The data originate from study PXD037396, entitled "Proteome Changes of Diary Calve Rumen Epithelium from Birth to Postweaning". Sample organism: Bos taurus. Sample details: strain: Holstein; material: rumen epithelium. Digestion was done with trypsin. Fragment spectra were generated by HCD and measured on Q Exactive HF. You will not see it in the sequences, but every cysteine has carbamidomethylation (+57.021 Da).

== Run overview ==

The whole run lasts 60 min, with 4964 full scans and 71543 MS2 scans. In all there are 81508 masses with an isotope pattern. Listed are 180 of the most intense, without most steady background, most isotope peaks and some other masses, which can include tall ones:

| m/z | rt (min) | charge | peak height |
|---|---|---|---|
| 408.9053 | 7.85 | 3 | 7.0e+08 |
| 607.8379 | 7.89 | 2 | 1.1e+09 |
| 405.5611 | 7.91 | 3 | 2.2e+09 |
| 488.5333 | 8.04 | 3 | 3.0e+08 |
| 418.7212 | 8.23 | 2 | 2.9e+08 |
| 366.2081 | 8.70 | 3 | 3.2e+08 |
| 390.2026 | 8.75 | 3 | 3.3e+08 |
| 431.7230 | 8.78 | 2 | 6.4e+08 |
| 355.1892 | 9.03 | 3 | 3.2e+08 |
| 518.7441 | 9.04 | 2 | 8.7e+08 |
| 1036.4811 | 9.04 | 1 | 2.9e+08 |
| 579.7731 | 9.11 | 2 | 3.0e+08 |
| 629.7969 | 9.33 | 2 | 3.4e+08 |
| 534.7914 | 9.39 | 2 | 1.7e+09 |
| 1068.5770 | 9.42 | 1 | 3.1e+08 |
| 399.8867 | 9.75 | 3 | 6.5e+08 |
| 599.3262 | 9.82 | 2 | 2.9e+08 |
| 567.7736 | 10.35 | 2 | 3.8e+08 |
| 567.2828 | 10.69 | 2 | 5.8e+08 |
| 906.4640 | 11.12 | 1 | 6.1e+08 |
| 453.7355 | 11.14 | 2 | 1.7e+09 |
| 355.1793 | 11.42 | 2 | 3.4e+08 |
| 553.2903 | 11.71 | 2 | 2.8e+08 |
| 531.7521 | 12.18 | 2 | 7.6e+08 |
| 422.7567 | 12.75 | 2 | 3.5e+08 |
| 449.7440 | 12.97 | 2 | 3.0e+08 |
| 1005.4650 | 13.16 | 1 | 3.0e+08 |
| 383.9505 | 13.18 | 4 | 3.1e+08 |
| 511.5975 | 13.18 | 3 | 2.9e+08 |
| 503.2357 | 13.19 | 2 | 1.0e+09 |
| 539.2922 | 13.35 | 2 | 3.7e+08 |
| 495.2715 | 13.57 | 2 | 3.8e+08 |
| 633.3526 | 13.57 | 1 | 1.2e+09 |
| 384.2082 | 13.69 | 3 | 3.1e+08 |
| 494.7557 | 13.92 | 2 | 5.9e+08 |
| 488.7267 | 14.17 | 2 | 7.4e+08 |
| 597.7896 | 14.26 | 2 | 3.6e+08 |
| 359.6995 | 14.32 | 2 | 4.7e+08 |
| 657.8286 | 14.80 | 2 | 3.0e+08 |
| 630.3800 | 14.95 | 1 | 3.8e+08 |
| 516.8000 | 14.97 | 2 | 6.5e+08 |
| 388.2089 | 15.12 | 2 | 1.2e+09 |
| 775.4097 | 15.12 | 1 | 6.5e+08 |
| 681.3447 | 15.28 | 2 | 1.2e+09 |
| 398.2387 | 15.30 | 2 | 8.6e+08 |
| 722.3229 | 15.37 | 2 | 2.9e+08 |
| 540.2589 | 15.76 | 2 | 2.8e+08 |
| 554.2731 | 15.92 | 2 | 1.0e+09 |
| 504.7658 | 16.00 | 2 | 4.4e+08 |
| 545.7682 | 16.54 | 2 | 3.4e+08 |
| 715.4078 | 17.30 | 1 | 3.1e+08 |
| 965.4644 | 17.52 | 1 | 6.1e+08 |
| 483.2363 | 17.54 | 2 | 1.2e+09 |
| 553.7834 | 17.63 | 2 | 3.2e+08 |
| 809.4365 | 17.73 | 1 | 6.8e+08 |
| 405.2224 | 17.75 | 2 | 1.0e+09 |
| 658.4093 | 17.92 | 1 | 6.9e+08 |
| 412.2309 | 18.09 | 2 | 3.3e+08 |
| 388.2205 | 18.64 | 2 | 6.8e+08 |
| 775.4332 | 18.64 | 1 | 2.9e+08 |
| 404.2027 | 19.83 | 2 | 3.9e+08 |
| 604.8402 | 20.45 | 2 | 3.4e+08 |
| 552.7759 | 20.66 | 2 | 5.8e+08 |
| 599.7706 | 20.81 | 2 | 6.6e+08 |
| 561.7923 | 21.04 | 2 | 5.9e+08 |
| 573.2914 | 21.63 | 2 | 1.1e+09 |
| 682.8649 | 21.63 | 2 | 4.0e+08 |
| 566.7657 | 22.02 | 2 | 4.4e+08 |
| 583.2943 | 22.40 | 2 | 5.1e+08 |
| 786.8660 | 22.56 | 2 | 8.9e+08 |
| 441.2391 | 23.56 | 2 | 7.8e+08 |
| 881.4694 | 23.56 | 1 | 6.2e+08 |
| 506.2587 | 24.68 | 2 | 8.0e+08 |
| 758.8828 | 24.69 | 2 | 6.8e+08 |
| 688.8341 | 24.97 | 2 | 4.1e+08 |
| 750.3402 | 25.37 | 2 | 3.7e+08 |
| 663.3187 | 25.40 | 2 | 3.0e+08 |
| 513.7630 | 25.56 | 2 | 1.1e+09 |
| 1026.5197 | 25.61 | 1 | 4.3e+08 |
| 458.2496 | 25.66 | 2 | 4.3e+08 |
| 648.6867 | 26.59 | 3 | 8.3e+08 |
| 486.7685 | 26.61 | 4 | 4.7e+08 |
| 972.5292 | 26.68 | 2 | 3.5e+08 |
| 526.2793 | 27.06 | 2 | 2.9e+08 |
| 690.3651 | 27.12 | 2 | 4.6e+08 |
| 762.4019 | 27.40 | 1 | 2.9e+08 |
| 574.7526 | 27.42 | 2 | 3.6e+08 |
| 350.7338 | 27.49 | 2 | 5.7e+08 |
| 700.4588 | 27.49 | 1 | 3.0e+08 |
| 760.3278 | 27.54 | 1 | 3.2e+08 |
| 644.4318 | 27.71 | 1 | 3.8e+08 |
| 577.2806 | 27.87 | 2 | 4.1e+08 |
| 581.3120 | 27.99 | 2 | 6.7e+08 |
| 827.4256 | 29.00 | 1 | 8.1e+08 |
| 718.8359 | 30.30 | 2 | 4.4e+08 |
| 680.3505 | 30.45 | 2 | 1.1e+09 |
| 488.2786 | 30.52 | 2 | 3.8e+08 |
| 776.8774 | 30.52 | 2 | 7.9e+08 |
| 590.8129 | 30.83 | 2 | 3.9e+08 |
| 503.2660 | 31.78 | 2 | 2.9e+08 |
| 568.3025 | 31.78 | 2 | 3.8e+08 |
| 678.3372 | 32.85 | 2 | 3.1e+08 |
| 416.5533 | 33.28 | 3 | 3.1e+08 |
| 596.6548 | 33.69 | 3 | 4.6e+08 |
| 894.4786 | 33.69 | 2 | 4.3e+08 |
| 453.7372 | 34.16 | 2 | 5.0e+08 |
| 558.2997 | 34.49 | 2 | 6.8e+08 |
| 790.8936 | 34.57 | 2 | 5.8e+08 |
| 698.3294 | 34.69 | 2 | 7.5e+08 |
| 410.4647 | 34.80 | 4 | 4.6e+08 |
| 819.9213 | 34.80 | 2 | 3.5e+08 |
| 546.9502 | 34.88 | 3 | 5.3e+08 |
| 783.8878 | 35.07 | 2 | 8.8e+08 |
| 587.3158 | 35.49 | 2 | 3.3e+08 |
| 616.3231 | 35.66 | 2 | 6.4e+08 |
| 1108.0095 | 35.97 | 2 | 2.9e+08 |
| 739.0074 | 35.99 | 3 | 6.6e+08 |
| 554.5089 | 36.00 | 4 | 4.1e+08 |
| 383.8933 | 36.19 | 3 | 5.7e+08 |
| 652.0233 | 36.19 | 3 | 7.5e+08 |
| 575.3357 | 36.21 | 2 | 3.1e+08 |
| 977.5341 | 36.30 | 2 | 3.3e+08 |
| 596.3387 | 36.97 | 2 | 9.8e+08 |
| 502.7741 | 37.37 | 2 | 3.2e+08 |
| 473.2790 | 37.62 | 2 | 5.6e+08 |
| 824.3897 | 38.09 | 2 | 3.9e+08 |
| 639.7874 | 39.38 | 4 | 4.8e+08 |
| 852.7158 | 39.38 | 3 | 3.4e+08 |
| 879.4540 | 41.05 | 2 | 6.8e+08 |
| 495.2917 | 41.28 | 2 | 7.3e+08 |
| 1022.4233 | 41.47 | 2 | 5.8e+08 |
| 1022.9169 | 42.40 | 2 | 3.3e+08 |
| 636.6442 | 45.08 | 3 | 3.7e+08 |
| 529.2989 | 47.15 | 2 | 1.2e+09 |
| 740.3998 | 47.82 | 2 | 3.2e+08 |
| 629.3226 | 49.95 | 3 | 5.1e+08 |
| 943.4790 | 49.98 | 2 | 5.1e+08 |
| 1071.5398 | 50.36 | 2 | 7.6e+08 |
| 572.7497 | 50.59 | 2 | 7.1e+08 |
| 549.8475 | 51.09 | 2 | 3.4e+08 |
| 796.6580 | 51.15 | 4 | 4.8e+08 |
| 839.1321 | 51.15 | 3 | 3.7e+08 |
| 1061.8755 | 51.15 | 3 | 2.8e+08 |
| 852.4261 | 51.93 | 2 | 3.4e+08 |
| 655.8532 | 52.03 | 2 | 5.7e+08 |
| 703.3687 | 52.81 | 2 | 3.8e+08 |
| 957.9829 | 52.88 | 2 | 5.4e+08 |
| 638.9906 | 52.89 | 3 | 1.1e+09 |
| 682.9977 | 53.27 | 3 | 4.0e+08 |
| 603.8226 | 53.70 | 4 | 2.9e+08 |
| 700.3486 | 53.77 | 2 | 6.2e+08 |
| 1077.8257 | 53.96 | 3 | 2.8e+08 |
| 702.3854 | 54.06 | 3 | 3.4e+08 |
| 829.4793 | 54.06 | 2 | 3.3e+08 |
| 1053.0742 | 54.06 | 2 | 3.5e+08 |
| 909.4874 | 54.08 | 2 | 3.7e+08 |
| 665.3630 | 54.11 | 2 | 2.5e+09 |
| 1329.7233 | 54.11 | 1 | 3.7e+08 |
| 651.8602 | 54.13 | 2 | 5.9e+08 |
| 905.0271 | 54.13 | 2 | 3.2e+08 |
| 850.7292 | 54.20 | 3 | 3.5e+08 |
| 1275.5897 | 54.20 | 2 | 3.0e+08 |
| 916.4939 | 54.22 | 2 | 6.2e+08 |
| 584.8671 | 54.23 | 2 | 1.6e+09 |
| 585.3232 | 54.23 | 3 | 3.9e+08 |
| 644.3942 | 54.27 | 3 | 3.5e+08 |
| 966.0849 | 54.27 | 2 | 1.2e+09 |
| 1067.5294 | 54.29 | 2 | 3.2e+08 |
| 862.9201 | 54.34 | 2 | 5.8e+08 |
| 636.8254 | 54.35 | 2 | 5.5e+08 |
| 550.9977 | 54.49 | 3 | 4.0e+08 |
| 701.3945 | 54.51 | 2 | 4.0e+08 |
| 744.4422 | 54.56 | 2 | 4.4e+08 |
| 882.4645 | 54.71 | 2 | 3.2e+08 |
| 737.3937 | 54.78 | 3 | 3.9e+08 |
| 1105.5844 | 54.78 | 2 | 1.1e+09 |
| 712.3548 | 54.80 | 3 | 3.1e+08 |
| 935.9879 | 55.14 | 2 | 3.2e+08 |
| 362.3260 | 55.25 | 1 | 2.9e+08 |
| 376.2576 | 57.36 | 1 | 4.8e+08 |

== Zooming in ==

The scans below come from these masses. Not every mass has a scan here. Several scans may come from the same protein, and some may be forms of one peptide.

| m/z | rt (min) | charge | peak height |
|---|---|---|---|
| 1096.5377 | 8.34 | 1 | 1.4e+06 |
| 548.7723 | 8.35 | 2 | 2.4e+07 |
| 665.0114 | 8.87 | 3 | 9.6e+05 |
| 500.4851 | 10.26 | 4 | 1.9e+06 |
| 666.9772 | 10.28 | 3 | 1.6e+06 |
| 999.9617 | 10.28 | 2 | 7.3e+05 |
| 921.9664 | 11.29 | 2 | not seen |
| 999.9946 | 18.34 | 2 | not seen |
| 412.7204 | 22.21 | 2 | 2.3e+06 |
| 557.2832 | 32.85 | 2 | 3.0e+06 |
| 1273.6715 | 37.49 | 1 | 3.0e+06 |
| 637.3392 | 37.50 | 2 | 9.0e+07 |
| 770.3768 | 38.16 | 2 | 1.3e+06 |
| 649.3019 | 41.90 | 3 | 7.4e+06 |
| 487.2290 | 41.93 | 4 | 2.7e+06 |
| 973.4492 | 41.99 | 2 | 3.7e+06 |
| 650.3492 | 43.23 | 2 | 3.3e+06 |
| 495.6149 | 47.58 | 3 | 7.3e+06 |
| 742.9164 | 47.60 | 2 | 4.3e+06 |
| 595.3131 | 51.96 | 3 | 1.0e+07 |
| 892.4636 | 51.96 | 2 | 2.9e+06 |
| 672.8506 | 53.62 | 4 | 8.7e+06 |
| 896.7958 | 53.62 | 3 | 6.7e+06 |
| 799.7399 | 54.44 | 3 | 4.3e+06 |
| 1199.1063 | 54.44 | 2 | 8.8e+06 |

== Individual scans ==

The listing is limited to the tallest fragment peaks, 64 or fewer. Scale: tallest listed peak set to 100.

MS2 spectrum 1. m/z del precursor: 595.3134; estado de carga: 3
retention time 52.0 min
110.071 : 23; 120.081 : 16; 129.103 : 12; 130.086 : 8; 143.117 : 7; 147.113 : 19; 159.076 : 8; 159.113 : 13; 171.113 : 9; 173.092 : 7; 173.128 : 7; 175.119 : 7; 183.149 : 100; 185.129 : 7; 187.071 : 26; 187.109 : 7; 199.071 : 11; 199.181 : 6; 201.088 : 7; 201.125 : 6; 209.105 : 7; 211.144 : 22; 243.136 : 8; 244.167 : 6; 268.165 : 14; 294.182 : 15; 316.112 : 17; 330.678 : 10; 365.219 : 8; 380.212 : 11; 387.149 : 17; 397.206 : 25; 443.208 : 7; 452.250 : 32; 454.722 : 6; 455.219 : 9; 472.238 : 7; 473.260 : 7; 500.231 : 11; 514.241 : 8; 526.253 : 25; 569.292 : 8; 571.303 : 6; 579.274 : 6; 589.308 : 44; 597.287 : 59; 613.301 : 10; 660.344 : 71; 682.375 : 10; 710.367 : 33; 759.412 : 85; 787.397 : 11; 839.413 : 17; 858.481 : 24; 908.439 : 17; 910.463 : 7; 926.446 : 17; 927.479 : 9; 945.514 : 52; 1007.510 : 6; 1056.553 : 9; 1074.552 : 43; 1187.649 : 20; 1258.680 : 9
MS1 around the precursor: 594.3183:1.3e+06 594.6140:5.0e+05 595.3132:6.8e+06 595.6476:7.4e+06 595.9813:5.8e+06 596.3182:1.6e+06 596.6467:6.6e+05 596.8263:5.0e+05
Match: PLGEEALESVVAHSAFK
Posterior probability: 0.99
From: Sulfotransferase (SULT2B1, A1A4N6)
Peaks accounted for: 147.113 y1 +K | 294.182 y2 +F | 365.219 y3 +A | 452.250 y4 +S | 589.308 y5 +H | 660.344 y6 +A | 330.678 y6²⁺ | 759.412 y7 +V | 380.212 y7²⁺ | 858.481 y8 +V | 945.514 y9 +S | 473.260 y9²⁺ | 1074.552 y10 +E | 1187.649 y11 +L | 1258.680 y12 +A | 787.397 y15²⁺ +GEE | 211.144 b2 +PL | 268.165 b3 +G | 397.206 b4 +E | 526.253 b5 +E | 597.287 b6 +A | 710.367 b7 +L | 839.413 b8 +E | 926.446 b9 +S | 129.103 y1-H2O | 130.086 y1-NH3 | 571.303 y5-H2O | 1056.553 y10-H2O | 579.274 b6-H2O | 908.439 b9-H2O | 1007.510 b10-H2O | 183.149 a2 | 569.292 a6 | 682.375 a7 | 143.117 int(LG-CO) | 159.076 int(SA) | 159.113 int(SV-CO) | 171.113 int(LG) | 173.092 int(EA-CO) | 185.129 int(AL) | 187.071 int(GE) | 187.109 int(SV) | 201.088 int(EA) | 209.105 int(AH) | 243.136 int(LE) | 316.112 int(GEE) | 387.149 int(GEEA) | 110.071 Imm-H | 120.081 Imm-F

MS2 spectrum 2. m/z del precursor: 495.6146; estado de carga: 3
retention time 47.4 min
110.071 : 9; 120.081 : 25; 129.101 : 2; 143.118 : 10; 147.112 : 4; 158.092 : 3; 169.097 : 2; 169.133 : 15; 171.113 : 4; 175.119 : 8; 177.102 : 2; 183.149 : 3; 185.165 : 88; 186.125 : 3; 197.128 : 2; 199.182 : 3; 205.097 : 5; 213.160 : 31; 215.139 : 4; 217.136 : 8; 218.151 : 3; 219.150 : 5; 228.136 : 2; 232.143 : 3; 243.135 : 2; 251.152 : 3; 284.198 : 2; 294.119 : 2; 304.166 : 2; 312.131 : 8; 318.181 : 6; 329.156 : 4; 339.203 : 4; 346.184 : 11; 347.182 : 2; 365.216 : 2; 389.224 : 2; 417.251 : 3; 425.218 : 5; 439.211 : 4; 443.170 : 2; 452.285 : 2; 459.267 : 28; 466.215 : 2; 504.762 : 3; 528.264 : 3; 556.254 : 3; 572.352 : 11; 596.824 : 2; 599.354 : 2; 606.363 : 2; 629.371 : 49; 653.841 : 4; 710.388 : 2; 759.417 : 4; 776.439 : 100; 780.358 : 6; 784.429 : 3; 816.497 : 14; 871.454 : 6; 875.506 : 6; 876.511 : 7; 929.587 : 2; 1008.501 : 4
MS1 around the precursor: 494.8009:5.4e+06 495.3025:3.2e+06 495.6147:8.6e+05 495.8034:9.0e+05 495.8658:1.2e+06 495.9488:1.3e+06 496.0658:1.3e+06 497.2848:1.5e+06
Match: LMSSHLPIQLFAK
Posterior probability: 0.90
From: Sulfotransferase (SULT2B1, A1A4N6)
Peaks accounted for: 147.112 y1 +K | 218.151 y2 +A | 365.216 y3 +F | 606.363 y5 +QL | 816.497 y7 +PI | 929.587 y8 +L | 556.254 b5 | 129.101 y1-H2O | 217.136 a2 | 304.166 a3 | 110.071 Imm-H | 120.081 Imm-F

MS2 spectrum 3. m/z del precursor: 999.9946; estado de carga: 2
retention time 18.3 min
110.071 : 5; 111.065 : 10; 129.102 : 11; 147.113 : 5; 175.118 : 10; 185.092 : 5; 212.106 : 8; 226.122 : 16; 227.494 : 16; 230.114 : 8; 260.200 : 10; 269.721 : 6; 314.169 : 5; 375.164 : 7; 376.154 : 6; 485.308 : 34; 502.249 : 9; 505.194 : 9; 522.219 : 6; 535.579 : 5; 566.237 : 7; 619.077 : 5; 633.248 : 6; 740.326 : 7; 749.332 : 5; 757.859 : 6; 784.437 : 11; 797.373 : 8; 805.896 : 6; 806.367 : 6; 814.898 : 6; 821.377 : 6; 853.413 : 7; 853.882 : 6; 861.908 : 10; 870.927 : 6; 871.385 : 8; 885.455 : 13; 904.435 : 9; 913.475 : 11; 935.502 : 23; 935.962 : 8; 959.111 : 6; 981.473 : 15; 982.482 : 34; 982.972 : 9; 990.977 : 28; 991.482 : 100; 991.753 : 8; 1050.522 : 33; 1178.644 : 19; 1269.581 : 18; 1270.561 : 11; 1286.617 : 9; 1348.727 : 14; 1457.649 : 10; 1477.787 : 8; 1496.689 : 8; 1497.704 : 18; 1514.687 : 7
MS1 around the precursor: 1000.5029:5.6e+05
Match: QTYEEGLKHEANNPQLK
Posterior probability: 0.99
From: Stress-induced-phosphoprotein 1 (STIP1, Q3ZBZ8)
Peaks accounted for: 147.113 y1 +K | 260.200 y2 +L | 485.308 y4 +PQ | 784.437 y7 +ANN | 913.475 y8 +E | 1050.522 y9 +H | 1178.644 y10 +K | 1348.727 y12 +GL | 1477.787 y13 +E | 885.455 y15²⁺ +YE | 935.962 y16²⁺ +T | 230.114 b2 +QT | 522.219 b4 +YE | 821.377 b7 +EGL | 1286.617 b11 | 1514.687 b13 +NN | 757.859 b13²⁺ | 806.367 b14²⁺ +P | 129.102 y1-H2O | 212.106 b2-H2O | 375.164 b3-H2O | 376.154 b3-NH3 | 505.194 b4-NH3 | 633.248 b5-H2O | 1269.581 b11-NH3 | 1496.689 b13-H2O | 749.332 b13-NH3²⁺ | 797.373 b14-H2O²⁺ | 990.977 precursor-H2O²⁺ | 991.482 precursor-NH3²⁺ | 110.071 Imm-H

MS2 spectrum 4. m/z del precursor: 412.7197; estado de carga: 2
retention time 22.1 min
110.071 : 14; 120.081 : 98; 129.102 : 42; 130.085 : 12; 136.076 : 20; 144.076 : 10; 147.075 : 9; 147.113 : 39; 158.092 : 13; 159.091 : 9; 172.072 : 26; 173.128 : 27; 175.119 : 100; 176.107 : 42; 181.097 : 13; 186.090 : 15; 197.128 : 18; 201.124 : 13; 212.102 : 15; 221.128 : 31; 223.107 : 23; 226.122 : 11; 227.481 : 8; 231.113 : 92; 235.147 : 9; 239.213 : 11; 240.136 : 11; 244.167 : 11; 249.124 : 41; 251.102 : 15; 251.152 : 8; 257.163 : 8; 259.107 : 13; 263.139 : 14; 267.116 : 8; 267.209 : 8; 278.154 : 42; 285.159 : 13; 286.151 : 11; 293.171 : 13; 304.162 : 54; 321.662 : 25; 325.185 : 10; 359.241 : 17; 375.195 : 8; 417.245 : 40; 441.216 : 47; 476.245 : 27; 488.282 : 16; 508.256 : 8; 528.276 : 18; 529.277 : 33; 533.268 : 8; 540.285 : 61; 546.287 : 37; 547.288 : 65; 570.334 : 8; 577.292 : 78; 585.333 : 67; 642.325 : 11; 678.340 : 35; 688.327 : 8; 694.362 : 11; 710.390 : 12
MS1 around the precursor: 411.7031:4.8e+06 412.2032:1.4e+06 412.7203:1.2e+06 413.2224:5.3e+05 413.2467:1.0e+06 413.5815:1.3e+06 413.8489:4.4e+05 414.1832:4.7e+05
Match: NGLVYMK
Posterior probability: 0.99
From: Protein-glutamine gamma-glutamyltransferase K (TGM1, F1MBB7)
Peaks accounted for: 147.113 y1 +K | 278.154 y2 +M | 441.216 y3 +Y | 540.285 y4 +V | 710.390 y6 +GL | 172.072 b2 +NG | 285.159 b3 +L | 547.288 b5 +VY | 129.102 y1-H2O | 130.085 y1-NH3 | 529.277 b5-H2O | 144.076 a2 | 257.163 a3 | 136.076 Imm-Y

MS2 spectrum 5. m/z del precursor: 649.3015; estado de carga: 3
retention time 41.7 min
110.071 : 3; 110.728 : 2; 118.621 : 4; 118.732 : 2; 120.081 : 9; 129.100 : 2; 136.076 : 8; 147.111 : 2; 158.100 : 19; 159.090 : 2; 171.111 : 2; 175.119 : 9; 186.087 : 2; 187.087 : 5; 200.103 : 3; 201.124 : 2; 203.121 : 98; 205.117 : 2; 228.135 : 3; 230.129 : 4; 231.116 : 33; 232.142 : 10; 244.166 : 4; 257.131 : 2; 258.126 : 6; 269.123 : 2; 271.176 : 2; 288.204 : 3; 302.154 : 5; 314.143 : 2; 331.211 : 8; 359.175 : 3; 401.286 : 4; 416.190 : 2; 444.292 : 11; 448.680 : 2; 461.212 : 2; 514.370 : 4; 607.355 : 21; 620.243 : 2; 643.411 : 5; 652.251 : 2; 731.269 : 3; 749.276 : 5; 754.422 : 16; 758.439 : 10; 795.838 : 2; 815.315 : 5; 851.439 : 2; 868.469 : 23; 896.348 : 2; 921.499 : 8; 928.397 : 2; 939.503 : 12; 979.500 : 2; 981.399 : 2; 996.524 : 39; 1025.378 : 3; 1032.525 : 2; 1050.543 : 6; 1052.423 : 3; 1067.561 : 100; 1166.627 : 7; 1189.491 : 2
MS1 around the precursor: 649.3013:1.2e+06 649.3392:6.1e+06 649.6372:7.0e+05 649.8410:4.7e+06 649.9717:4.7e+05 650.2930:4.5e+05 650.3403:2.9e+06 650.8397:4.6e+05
Match: EHHTDEFEYDELILR
Posterior probability: 0.99
From: Protein-glutamine gamma-glutamyltransferase K (TGM1, F1MBB7)
Peaks accounted for: 175.119 y1 +R | 288.204 y2 +L | 401.286 y3 +I | 514.370 y4 +L | 643.411 y5 +E | 758.439 y6 +D | 921.499 y7 +Y | 1050.543 y8 +E | 620.243 b5 | 749.276 b6 +E | 896.348 b7 +F | 448.680 b7²⁺ | 1025.378 b8 +E | 652.251 b10²⁺ +YD | 271.176 y2-NH3 | 1032.525 y8-H2O | 731.269 b6-H2O | 110.071 Imm-H | 120.081 Imm-F | 136.076 Imm-Y
Likely co-fragmented peptide: MVAGANFYIVGR [z=2] - 231.116 b2 | 302.154 b3 | 331.211 y3 | 359.175 b4 | 444.292 y4 | 607.355 y5 | 754.422 y6 | 868.469 y7 | 939.503 y8 | 996.524 y9 | 1067.561 y10 | 1166.627 y11

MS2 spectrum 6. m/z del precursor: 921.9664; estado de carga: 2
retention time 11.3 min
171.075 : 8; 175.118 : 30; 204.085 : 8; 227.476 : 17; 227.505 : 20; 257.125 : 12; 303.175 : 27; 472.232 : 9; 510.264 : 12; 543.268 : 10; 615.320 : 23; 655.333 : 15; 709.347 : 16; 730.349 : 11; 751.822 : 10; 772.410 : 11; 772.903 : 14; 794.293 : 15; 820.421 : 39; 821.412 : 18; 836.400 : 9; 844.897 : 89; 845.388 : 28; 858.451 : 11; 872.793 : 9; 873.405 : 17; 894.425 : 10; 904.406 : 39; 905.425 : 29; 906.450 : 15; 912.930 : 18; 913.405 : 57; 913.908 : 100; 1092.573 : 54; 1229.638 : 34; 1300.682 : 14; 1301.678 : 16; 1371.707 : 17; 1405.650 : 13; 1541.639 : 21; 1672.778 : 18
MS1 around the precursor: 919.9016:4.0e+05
Match: AVETAAAHGSKPNVYATR
Posterior probability: 0.90
From: Protein-glutamine gamma-glutamyltransferase K (TGM1, F1MBB7)
Peaks accounted for: 175.118 y1 +R | 510.264 y4 +YAT | 820.421 y7 +PNV | 1092.573 y10 +GSK | 1229.638 y11 +H | 615.320 y11²⁺ | 1300.682 y12 +A | 1371.707 y13 +A | 772.410 y15²⁺ +TA | 472.232 b5 | 543.268 b6 +A | 1301.678 y12 13C

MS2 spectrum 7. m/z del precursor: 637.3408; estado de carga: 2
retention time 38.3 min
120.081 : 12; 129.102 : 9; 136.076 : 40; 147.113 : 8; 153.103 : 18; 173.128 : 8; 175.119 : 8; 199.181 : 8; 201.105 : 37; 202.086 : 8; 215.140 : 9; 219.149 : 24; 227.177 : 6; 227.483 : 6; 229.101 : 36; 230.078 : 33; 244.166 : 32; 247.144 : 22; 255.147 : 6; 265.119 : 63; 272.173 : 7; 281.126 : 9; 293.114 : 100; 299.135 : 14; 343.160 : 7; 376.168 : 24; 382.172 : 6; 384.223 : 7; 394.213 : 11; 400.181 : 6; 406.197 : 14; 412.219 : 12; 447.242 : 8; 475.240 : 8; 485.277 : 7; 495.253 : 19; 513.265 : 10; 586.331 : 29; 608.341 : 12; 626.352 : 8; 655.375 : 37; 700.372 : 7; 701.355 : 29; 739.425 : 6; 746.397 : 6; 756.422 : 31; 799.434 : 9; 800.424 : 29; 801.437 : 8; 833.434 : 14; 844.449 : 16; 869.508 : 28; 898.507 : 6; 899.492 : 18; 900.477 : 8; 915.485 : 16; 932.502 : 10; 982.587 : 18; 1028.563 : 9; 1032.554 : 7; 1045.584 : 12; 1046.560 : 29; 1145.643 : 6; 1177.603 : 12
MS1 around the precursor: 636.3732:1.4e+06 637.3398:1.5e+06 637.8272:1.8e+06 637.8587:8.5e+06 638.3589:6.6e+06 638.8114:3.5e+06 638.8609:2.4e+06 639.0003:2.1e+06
Match: PMFVVNTNVPR
Posterior probability: 0.99
From: Macrophage migration inhibitory factor (MIF, P80177)
Peaks accounted for: 175.119 y1 +R | 272.173 y2 +P | 485.277 y4 +NV | 586.331 y5 +T | 700.372 y6 +N | 799.434 y7 +V | 898.507 y8 +V | 1045.584 y9 +F | 229.101 b2 +PM | 376.168 b3 +F | 475.240 b4 +V | 255.147 y2-NH3 | 1028.563 y9-NH3 | 201.105 a2 | 447.242 a4 | 412.219 int(TNVP) | 120.081 Imm-F

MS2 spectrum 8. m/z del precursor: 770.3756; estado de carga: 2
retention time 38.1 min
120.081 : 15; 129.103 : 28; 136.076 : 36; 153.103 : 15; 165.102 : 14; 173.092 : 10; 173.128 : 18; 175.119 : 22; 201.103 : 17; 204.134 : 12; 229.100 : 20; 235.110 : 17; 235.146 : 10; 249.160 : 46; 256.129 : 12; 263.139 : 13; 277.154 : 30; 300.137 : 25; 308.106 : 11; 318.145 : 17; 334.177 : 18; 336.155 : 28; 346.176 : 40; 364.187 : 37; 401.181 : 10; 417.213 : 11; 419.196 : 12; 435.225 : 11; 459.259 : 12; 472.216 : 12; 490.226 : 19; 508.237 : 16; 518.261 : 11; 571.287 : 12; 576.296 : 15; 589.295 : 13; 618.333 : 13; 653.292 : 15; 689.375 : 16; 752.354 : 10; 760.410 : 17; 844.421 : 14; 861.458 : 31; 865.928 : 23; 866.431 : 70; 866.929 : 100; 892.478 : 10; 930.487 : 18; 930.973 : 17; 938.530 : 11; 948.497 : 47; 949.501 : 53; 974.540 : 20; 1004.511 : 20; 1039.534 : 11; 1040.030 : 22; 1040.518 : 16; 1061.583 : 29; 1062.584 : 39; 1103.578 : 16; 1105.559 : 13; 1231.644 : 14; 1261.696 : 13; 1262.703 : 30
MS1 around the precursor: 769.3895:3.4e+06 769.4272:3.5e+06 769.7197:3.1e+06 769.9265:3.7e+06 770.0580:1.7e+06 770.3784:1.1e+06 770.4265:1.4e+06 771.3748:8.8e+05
Match: FCQELTAAAQPFR with an M+1 precursor
Posterior probability: 0.90
From: Probable threonine--tRNA ligase, cytoplasmic (TARS2, F1MX06)
Peaks accounted for: 175.119 y1 +R | 618.333 y5 | 689.375 y6 +A | 760.410 y7 +A | 861.458 y8 +T | 974.540 y9 +L | 1103.578 y10 +E | 1231.644 y11 +Q | 308.106 b2 +FC | 844.421 y8-NH3 | 120.081 Imm-F

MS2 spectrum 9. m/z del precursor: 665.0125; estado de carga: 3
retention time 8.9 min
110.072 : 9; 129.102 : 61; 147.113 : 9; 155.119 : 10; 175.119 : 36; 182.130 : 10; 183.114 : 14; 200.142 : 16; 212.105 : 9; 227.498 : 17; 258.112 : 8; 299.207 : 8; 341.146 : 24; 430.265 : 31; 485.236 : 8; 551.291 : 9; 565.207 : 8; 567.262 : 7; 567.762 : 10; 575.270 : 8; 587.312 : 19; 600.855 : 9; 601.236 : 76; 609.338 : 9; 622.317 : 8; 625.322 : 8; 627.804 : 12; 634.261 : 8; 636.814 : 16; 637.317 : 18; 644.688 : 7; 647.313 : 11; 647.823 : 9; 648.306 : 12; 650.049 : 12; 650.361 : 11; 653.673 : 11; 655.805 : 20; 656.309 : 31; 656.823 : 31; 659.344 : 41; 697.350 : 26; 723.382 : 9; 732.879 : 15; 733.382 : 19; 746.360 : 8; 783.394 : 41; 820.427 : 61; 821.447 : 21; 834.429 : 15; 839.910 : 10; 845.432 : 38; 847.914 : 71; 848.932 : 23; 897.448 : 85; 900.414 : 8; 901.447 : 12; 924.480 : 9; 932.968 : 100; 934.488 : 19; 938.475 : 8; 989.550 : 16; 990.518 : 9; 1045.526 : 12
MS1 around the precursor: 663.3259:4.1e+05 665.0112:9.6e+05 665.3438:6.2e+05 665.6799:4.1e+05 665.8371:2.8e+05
Match: no peptide assigned

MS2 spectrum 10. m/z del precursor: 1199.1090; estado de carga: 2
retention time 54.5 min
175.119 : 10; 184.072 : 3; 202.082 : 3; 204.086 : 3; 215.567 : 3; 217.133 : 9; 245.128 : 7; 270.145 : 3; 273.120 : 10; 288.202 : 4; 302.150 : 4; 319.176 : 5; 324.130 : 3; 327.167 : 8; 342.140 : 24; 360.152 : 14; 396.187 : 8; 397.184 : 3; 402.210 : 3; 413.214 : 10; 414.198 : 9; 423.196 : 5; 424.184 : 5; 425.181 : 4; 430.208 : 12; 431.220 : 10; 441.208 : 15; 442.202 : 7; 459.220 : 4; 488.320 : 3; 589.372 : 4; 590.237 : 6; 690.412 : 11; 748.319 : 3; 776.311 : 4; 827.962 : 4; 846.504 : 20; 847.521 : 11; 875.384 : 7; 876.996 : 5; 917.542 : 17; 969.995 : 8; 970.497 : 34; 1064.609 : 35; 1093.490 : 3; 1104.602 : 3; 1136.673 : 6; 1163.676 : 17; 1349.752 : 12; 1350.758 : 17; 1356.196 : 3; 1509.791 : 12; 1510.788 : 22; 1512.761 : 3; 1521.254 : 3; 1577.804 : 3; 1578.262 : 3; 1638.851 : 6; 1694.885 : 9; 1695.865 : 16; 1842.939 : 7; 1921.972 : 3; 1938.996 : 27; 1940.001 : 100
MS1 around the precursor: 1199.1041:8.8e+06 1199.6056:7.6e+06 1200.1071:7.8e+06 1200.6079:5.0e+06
Match: TGNSVPFGQCWVFAGVTTTVLR
Posterior probability: 0.99
From: Protein-glutamine gamma-glutamyltransferase K (TGM1, F1MBB7)
Peaks accounted for: 175.119 y1 +R | 288.202 y2 +L | 488.320 y4 +TV | 589.372 y5 +T | 690.412 y6 +T | 846.504 y8 +GV | 917.542 y9 +A | 1064.609 y10 +F | 1163.676 y11 +V | 1349.752 y12 +W | 1509.791 y13 +C | 1694.885 y15 +GQ | 1938.996 y17 +PF | 969.995 y17²⁺ | 273.120 b3 +TGN | 360.152 b4 +S | 459.220 b5 +V | 1921.972 y17-NH3 | 342.140 b4-H2O | 441.208 b5-H2O | 245.128 a3 | 184.072 int(NS-H2O) | 202.082 int(NS) | 302.150 int(PFG) | 430.208 int(PFGQ) | 590.237 int(PFGQC) | 1350.758 y12 13C

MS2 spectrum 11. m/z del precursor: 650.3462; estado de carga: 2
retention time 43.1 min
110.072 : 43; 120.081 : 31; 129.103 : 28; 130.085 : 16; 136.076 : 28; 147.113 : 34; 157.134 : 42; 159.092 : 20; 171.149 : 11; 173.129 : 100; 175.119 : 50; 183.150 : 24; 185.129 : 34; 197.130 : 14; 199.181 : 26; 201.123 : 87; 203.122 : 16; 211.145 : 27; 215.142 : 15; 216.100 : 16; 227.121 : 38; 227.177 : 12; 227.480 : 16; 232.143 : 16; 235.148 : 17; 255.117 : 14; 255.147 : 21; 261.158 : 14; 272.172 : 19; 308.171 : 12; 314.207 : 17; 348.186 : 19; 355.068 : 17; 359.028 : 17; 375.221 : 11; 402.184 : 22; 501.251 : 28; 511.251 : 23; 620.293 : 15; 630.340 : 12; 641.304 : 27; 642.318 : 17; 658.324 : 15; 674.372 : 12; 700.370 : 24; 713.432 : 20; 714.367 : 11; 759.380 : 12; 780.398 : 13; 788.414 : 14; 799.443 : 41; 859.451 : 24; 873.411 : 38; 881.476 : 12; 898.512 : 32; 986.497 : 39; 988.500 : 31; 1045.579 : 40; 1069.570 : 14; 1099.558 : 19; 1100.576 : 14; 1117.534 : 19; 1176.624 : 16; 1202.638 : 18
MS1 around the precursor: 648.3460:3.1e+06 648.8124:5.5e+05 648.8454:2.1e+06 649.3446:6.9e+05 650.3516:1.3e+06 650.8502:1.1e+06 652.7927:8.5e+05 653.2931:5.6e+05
Relative to scan 7, the neutral mass is about 26.01 Da heavier. The peaks in common include scan 7's y1, y2, y6, y7, y8 and y9. Moved by the same mass: that scan's b2 to 255.117, b3 to 402.184, b4 to 501.251.
Match: (+26)-PMFVVNTNVPR
Posterior probability: 0.80
Lower-ranked matches: another sequence or form, probability 0.20
From: Macrophage migration inhibitory factor (MIF, P80177), if the peptide is right
Peaks accounted for: 175.119 y1 +R | 272.172 y2 +P | 700.370 y6 | 799.443 y7 +V | 898.512 y8 +V | 1045.579 y9 +F | 1176.624 y10 +M | 255.117 b2 +(+26)-PM | 402.184 b3 +F | 501.251 b4 +V | 714.367 b6 +VN | 255.147 y2-NH3 | 881.476 y8-NH3 | 227.121 a2 | 120.081 Imm-F

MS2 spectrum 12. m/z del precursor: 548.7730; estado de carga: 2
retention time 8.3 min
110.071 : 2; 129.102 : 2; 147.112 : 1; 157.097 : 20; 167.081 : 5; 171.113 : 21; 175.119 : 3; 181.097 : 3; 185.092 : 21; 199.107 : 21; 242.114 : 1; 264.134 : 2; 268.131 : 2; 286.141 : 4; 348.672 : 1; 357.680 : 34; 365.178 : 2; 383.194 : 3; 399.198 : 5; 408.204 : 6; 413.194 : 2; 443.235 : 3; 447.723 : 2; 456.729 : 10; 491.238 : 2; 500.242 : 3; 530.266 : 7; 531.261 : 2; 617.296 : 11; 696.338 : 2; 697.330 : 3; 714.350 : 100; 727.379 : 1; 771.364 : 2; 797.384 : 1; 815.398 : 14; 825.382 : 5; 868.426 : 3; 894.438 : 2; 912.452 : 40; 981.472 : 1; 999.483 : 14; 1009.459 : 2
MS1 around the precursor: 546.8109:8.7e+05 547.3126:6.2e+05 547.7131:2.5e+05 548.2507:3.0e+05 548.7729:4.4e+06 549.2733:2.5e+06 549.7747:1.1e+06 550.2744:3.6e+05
Match: PSPTPSSGGGPR
Posterior probability: 0.99
From: Protein-glutamine gamma-glutamyltransferase K (TGM1, F1MBB7)
Peaks accounted for: 175.119 y1 +R | 443.235 y5 | 530.266 y6 +S | 617.296 y7 +S | 714.350 y8 +P | 357.680 y8²⁺ | 815.398 y9 +T | 408.204 y9²⁺ | 912.452 y10 +P | 456.729 y10²⁺ | 999.483 y11 +S | 500.242 y11²⁺ | 185.092 b2 +PS | 383.194 b4 +PT | 696.338 y8-H2O | 697.330 y8-NH3 | 348.672 y8-H2O²⁺ | 797.384 y9-H2O | 399.198 y9-H2O²⁺ | 894.438 y10-H2O | 447.723 y10-H2O²⁺ | 981.472 y11-H2O | 491.238 y11-H2O²⁺ | 167.081 b2-H2O | 264.134 b3-H2O | 365.178 b4-H2O | 157.097 a2 | 171.113 int(PT-CO) | 181.097 int(PT-H2O) | 199.107 int(PT) | 286.141 int(SPT)

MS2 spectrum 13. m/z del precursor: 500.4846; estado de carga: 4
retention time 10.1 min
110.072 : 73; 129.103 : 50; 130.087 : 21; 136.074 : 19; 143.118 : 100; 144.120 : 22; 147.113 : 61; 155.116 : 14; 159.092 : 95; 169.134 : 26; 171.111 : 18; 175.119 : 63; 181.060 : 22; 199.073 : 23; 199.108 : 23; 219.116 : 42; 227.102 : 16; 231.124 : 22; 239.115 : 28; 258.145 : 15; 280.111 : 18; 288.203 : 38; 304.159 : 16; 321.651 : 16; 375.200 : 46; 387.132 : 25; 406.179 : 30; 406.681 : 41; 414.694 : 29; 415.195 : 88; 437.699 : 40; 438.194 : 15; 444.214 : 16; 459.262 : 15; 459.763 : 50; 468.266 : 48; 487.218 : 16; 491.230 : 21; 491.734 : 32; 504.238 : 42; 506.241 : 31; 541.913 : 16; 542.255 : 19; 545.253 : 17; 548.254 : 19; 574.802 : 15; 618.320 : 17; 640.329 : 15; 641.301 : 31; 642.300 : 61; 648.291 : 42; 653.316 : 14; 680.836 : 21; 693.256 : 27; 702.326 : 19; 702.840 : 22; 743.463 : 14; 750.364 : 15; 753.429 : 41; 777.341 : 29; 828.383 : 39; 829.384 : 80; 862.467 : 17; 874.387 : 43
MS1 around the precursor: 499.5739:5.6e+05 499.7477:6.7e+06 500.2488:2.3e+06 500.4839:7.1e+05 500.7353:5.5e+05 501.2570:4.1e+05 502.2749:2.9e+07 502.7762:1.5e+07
Match: EDITHTYKHPEGSEAER
Posterior probability: 0.99
From: Protein-glutamine gamma-glutamyltransferase K (TGM1, F1MBB7)
Peaks accounted for: 175.119 y1 +R | 304.159 y2 +E | 375.200 y3 +A | 504.238 y4 +E | 648.291 y6 +GS | 777.341 y7 +E | 874.387 y8 +P | 437.699 y8²⁺ | 702.326 y12²⁺ | 542.255 b14³⁺ | 487.218 y4-NH3 | 110.072 Imm-H | 136.074 Imm-Y

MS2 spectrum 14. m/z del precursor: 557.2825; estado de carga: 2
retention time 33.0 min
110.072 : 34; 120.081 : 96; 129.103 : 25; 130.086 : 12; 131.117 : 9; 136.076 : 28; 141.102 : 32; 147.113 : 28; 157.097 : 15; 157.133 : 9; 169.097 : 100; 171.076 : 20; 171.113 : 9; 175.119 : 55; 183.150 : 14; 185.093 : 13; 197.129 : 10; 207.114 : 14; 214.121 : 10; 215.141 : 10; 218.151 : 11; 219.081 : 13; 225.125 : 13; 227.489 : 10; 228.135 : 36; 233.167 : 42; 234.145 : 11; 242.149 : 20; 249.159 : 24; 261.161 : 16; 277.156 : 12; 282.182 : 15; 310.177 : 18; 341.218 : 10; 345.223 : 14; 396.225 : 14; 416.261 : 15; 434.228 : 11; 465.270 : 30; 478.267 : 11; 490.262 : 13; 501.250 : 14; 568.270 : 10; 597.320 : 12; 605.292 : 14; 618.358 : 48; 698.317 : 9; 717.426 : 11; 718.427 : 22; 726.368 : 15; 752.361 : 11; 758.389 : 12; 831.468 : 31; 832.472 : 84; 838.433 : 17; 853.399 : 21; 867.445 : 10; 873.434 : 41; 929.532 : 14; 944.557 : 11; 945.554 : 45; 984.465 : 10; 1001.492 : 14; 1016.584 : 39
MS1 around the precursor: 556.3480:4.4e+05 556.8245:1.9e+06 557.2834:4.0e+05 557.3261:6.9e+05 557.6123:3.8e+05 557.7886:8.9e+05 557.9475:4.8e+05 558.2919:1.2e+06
Match: FLTFDSAQGK
Posterior probability: 0.99
From: Probable threonine--tRNA ligase, cytoplasmic (TARS2, F1MX06)
Peaks accounted for: 147.113 y1 +K | 490.262 y5 | 605.292 y6 +D | 752.361 y7 +F | 261.161 b2 +FL | 129.103 y1-H2O | 130.086 y1-NH3 | 233.167 a2 | 120.081 Imm-F

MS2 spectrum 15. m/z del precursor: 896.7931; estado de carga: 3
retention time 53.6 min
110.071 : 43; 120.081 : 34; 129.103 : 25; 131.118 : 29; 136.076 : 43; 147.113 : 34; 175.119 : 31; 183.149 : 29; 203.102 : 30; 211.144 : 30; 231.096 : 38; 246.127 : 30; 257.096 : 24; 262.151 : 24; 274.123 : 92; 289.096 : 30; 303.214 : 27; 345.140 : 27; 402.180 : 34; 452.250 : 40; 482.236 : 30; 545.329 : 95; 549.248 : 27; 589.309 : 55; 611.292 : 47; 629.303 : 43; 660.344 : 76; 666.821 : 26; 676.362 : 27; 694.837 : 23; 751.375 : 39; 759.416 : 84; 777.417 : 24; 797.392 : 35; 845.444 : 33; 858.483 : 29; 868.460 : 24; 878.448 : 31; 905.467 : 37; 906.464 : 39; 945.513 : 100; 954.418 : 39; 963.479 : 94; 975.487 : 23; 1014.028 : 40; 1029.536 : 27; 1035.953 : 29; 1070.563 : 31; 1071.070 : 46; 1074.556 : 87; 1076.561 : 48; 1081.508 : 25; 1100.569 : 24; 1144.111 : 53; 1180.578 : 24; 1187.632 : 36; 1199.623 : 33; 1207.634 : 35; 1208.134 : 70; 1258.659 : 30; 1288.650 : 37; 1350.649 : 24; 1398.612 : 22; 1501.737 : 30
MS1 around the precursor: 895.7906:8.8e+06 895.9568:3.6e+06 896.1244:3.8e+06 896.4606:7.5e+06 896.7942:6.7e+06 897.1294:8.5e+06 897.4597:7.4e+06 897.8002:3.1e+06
Relative to scan 1, the neutral mass is about 904.44 Da heavier. Shared peaks include scan 1's y5, y6, y7, y8, y9, y10, y11 and y12. Shifted by that mass: that scan's b6 to 1501.737 (b13 here).
Match: ICQFLSRPLGEEALESVVAHSAFK
Posterior probability: 0.99
From: Sulfotransferase (SULT2B1, A1A4N6)
Peaks accounted for: 147.113 y1 +K | 452.250 y4 +SAF | 589.309 y5 +H | 660.344 y6 +A | 759.416 y7 +V | 858.483 y8 +V | 945.513 y9 +S | 1074.556 y10 +E | 1187.632 y11 +L | 1258.659 y12 +A | 1014.028 y19²⁺ | 1070.563 y20²⁺ +L | 1144.111 y21²⁺ +F | 1208.134 y22²⁺ +Q | 274.123 b2 +IC | 402.180 b3 +Q | 549.248 b4 +F | 905.467 b7 +LSR | 1501.737 b13 | 751.375 b13²⁺ | 129.103 y1-H2O | 1199.623 y22-NH3²⁺ | 246.127 a2 | 183.149 int(PL-CO) | 211.144 int(PL) | 289.096 int(CQ) | 110.071 Imm-H | 120.081 Imm-F | 906.464 b7 13C | 1071.070 y20²⁺ 13C

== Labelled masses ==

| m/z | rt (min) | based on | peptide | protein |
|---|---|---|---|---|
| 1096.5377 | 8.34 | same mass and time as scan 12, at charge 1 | PSPTPSSGGGPR | TGM1 |
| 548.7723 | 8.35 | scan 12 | PSPTPSSGGGPR | TGM1 |
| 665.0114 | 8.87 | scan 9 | unknown | - |
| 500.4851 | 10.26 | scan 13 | EDITHTYKHPEGSEAER | TGM1 |
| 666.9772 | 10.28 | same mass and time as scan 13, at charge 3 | EDITHTYKHPEGSEAER | TGM1 |
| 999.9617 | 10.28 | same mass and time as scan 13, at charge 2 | EDITHTYKHPEGSEAER | TGM1 |
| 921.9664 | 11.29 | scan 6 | AVETAAAHGSKPNVYATR | TGM1 |
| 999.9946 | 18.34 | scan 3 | QTYEEGLKHEANNPQLK | STIP1 |
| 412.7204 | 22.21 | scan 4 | NGLVYMK | TGM1 |
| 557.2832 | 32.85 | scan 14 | FLTFDSAQGK | TARS2 |
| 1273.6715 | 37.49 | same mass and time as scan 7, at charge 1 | PMFVVNTNVPR | MIF |
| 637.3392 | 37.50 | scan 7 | PMFVVNTNVPR | MIF |
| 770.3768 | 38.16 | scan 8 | FCQELTAAAQPFR with an M+1 precursor | TARS2 |
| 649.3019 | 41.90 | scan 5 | EHHTDEFEYDELILR | TGM1 |
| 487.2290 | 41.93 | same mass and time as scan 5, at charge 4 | EHHTDEFEYDELILR | TGM1 |
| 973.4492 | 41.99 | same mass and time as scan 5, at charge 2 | EHHTDEFEYDELILR | TGM1 |
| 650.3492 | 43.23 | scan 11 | (+26)-PMFVVNTNVPR (uncertain) | MIF, if the peptide is right |
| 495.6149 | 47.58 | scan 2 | LMSSHLPIQLFAK | SULT2B1 |
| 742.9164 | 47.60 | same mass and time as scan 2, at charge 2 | LMSSHLPIQLFAK | SULT2B1 |
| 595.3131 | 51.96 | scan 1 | PLGEEALESVVAHSAFK | SULT2B1 |
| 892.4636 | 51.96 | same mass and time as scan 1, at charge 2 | PLGEEALESVVAHSAFK | SULT2B1 |
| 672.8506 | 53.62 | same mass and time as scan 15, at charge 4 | ICQFLSRPLGEEALESVVAHSAFK | SULT2B1 |
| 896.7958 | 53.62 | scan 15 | ICQFLSRPLGEEALESVVAHSAFK | SULT2B1 |
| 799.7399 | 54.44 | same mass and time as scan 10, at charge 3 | TGNSVPFGQCWVFAGVTTTVLR | TGM1 |
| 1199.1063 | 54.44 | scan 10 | TGNSVPFGQCWVFAGVTTTVLR | TGM1 |

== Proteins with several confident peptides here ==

- Scans 1, 2 and 15: 3 peptides of Sulfotransferase (SULT2B1, A1A4N6). These scans cover residues 120-132 and 223-246 of its 338 residues.
- Scans 4, 5, 6, 10, 12 and 13: 6 peptides of Protein-glutamine gamma-glutamyltransferase K (TGM1, F1MBB7). These scans cover residues 2-13, 159-173, 399-420, 513-519, 569-585 and 587-604 of its 847 residues.
- Scans 8 and 14: 2 peptides of Probable threonine--tRNA ligase, cytoplasmic (TARS2, F1MX06). These scans cover residues 119-128 and 184-196 of its 741 residues.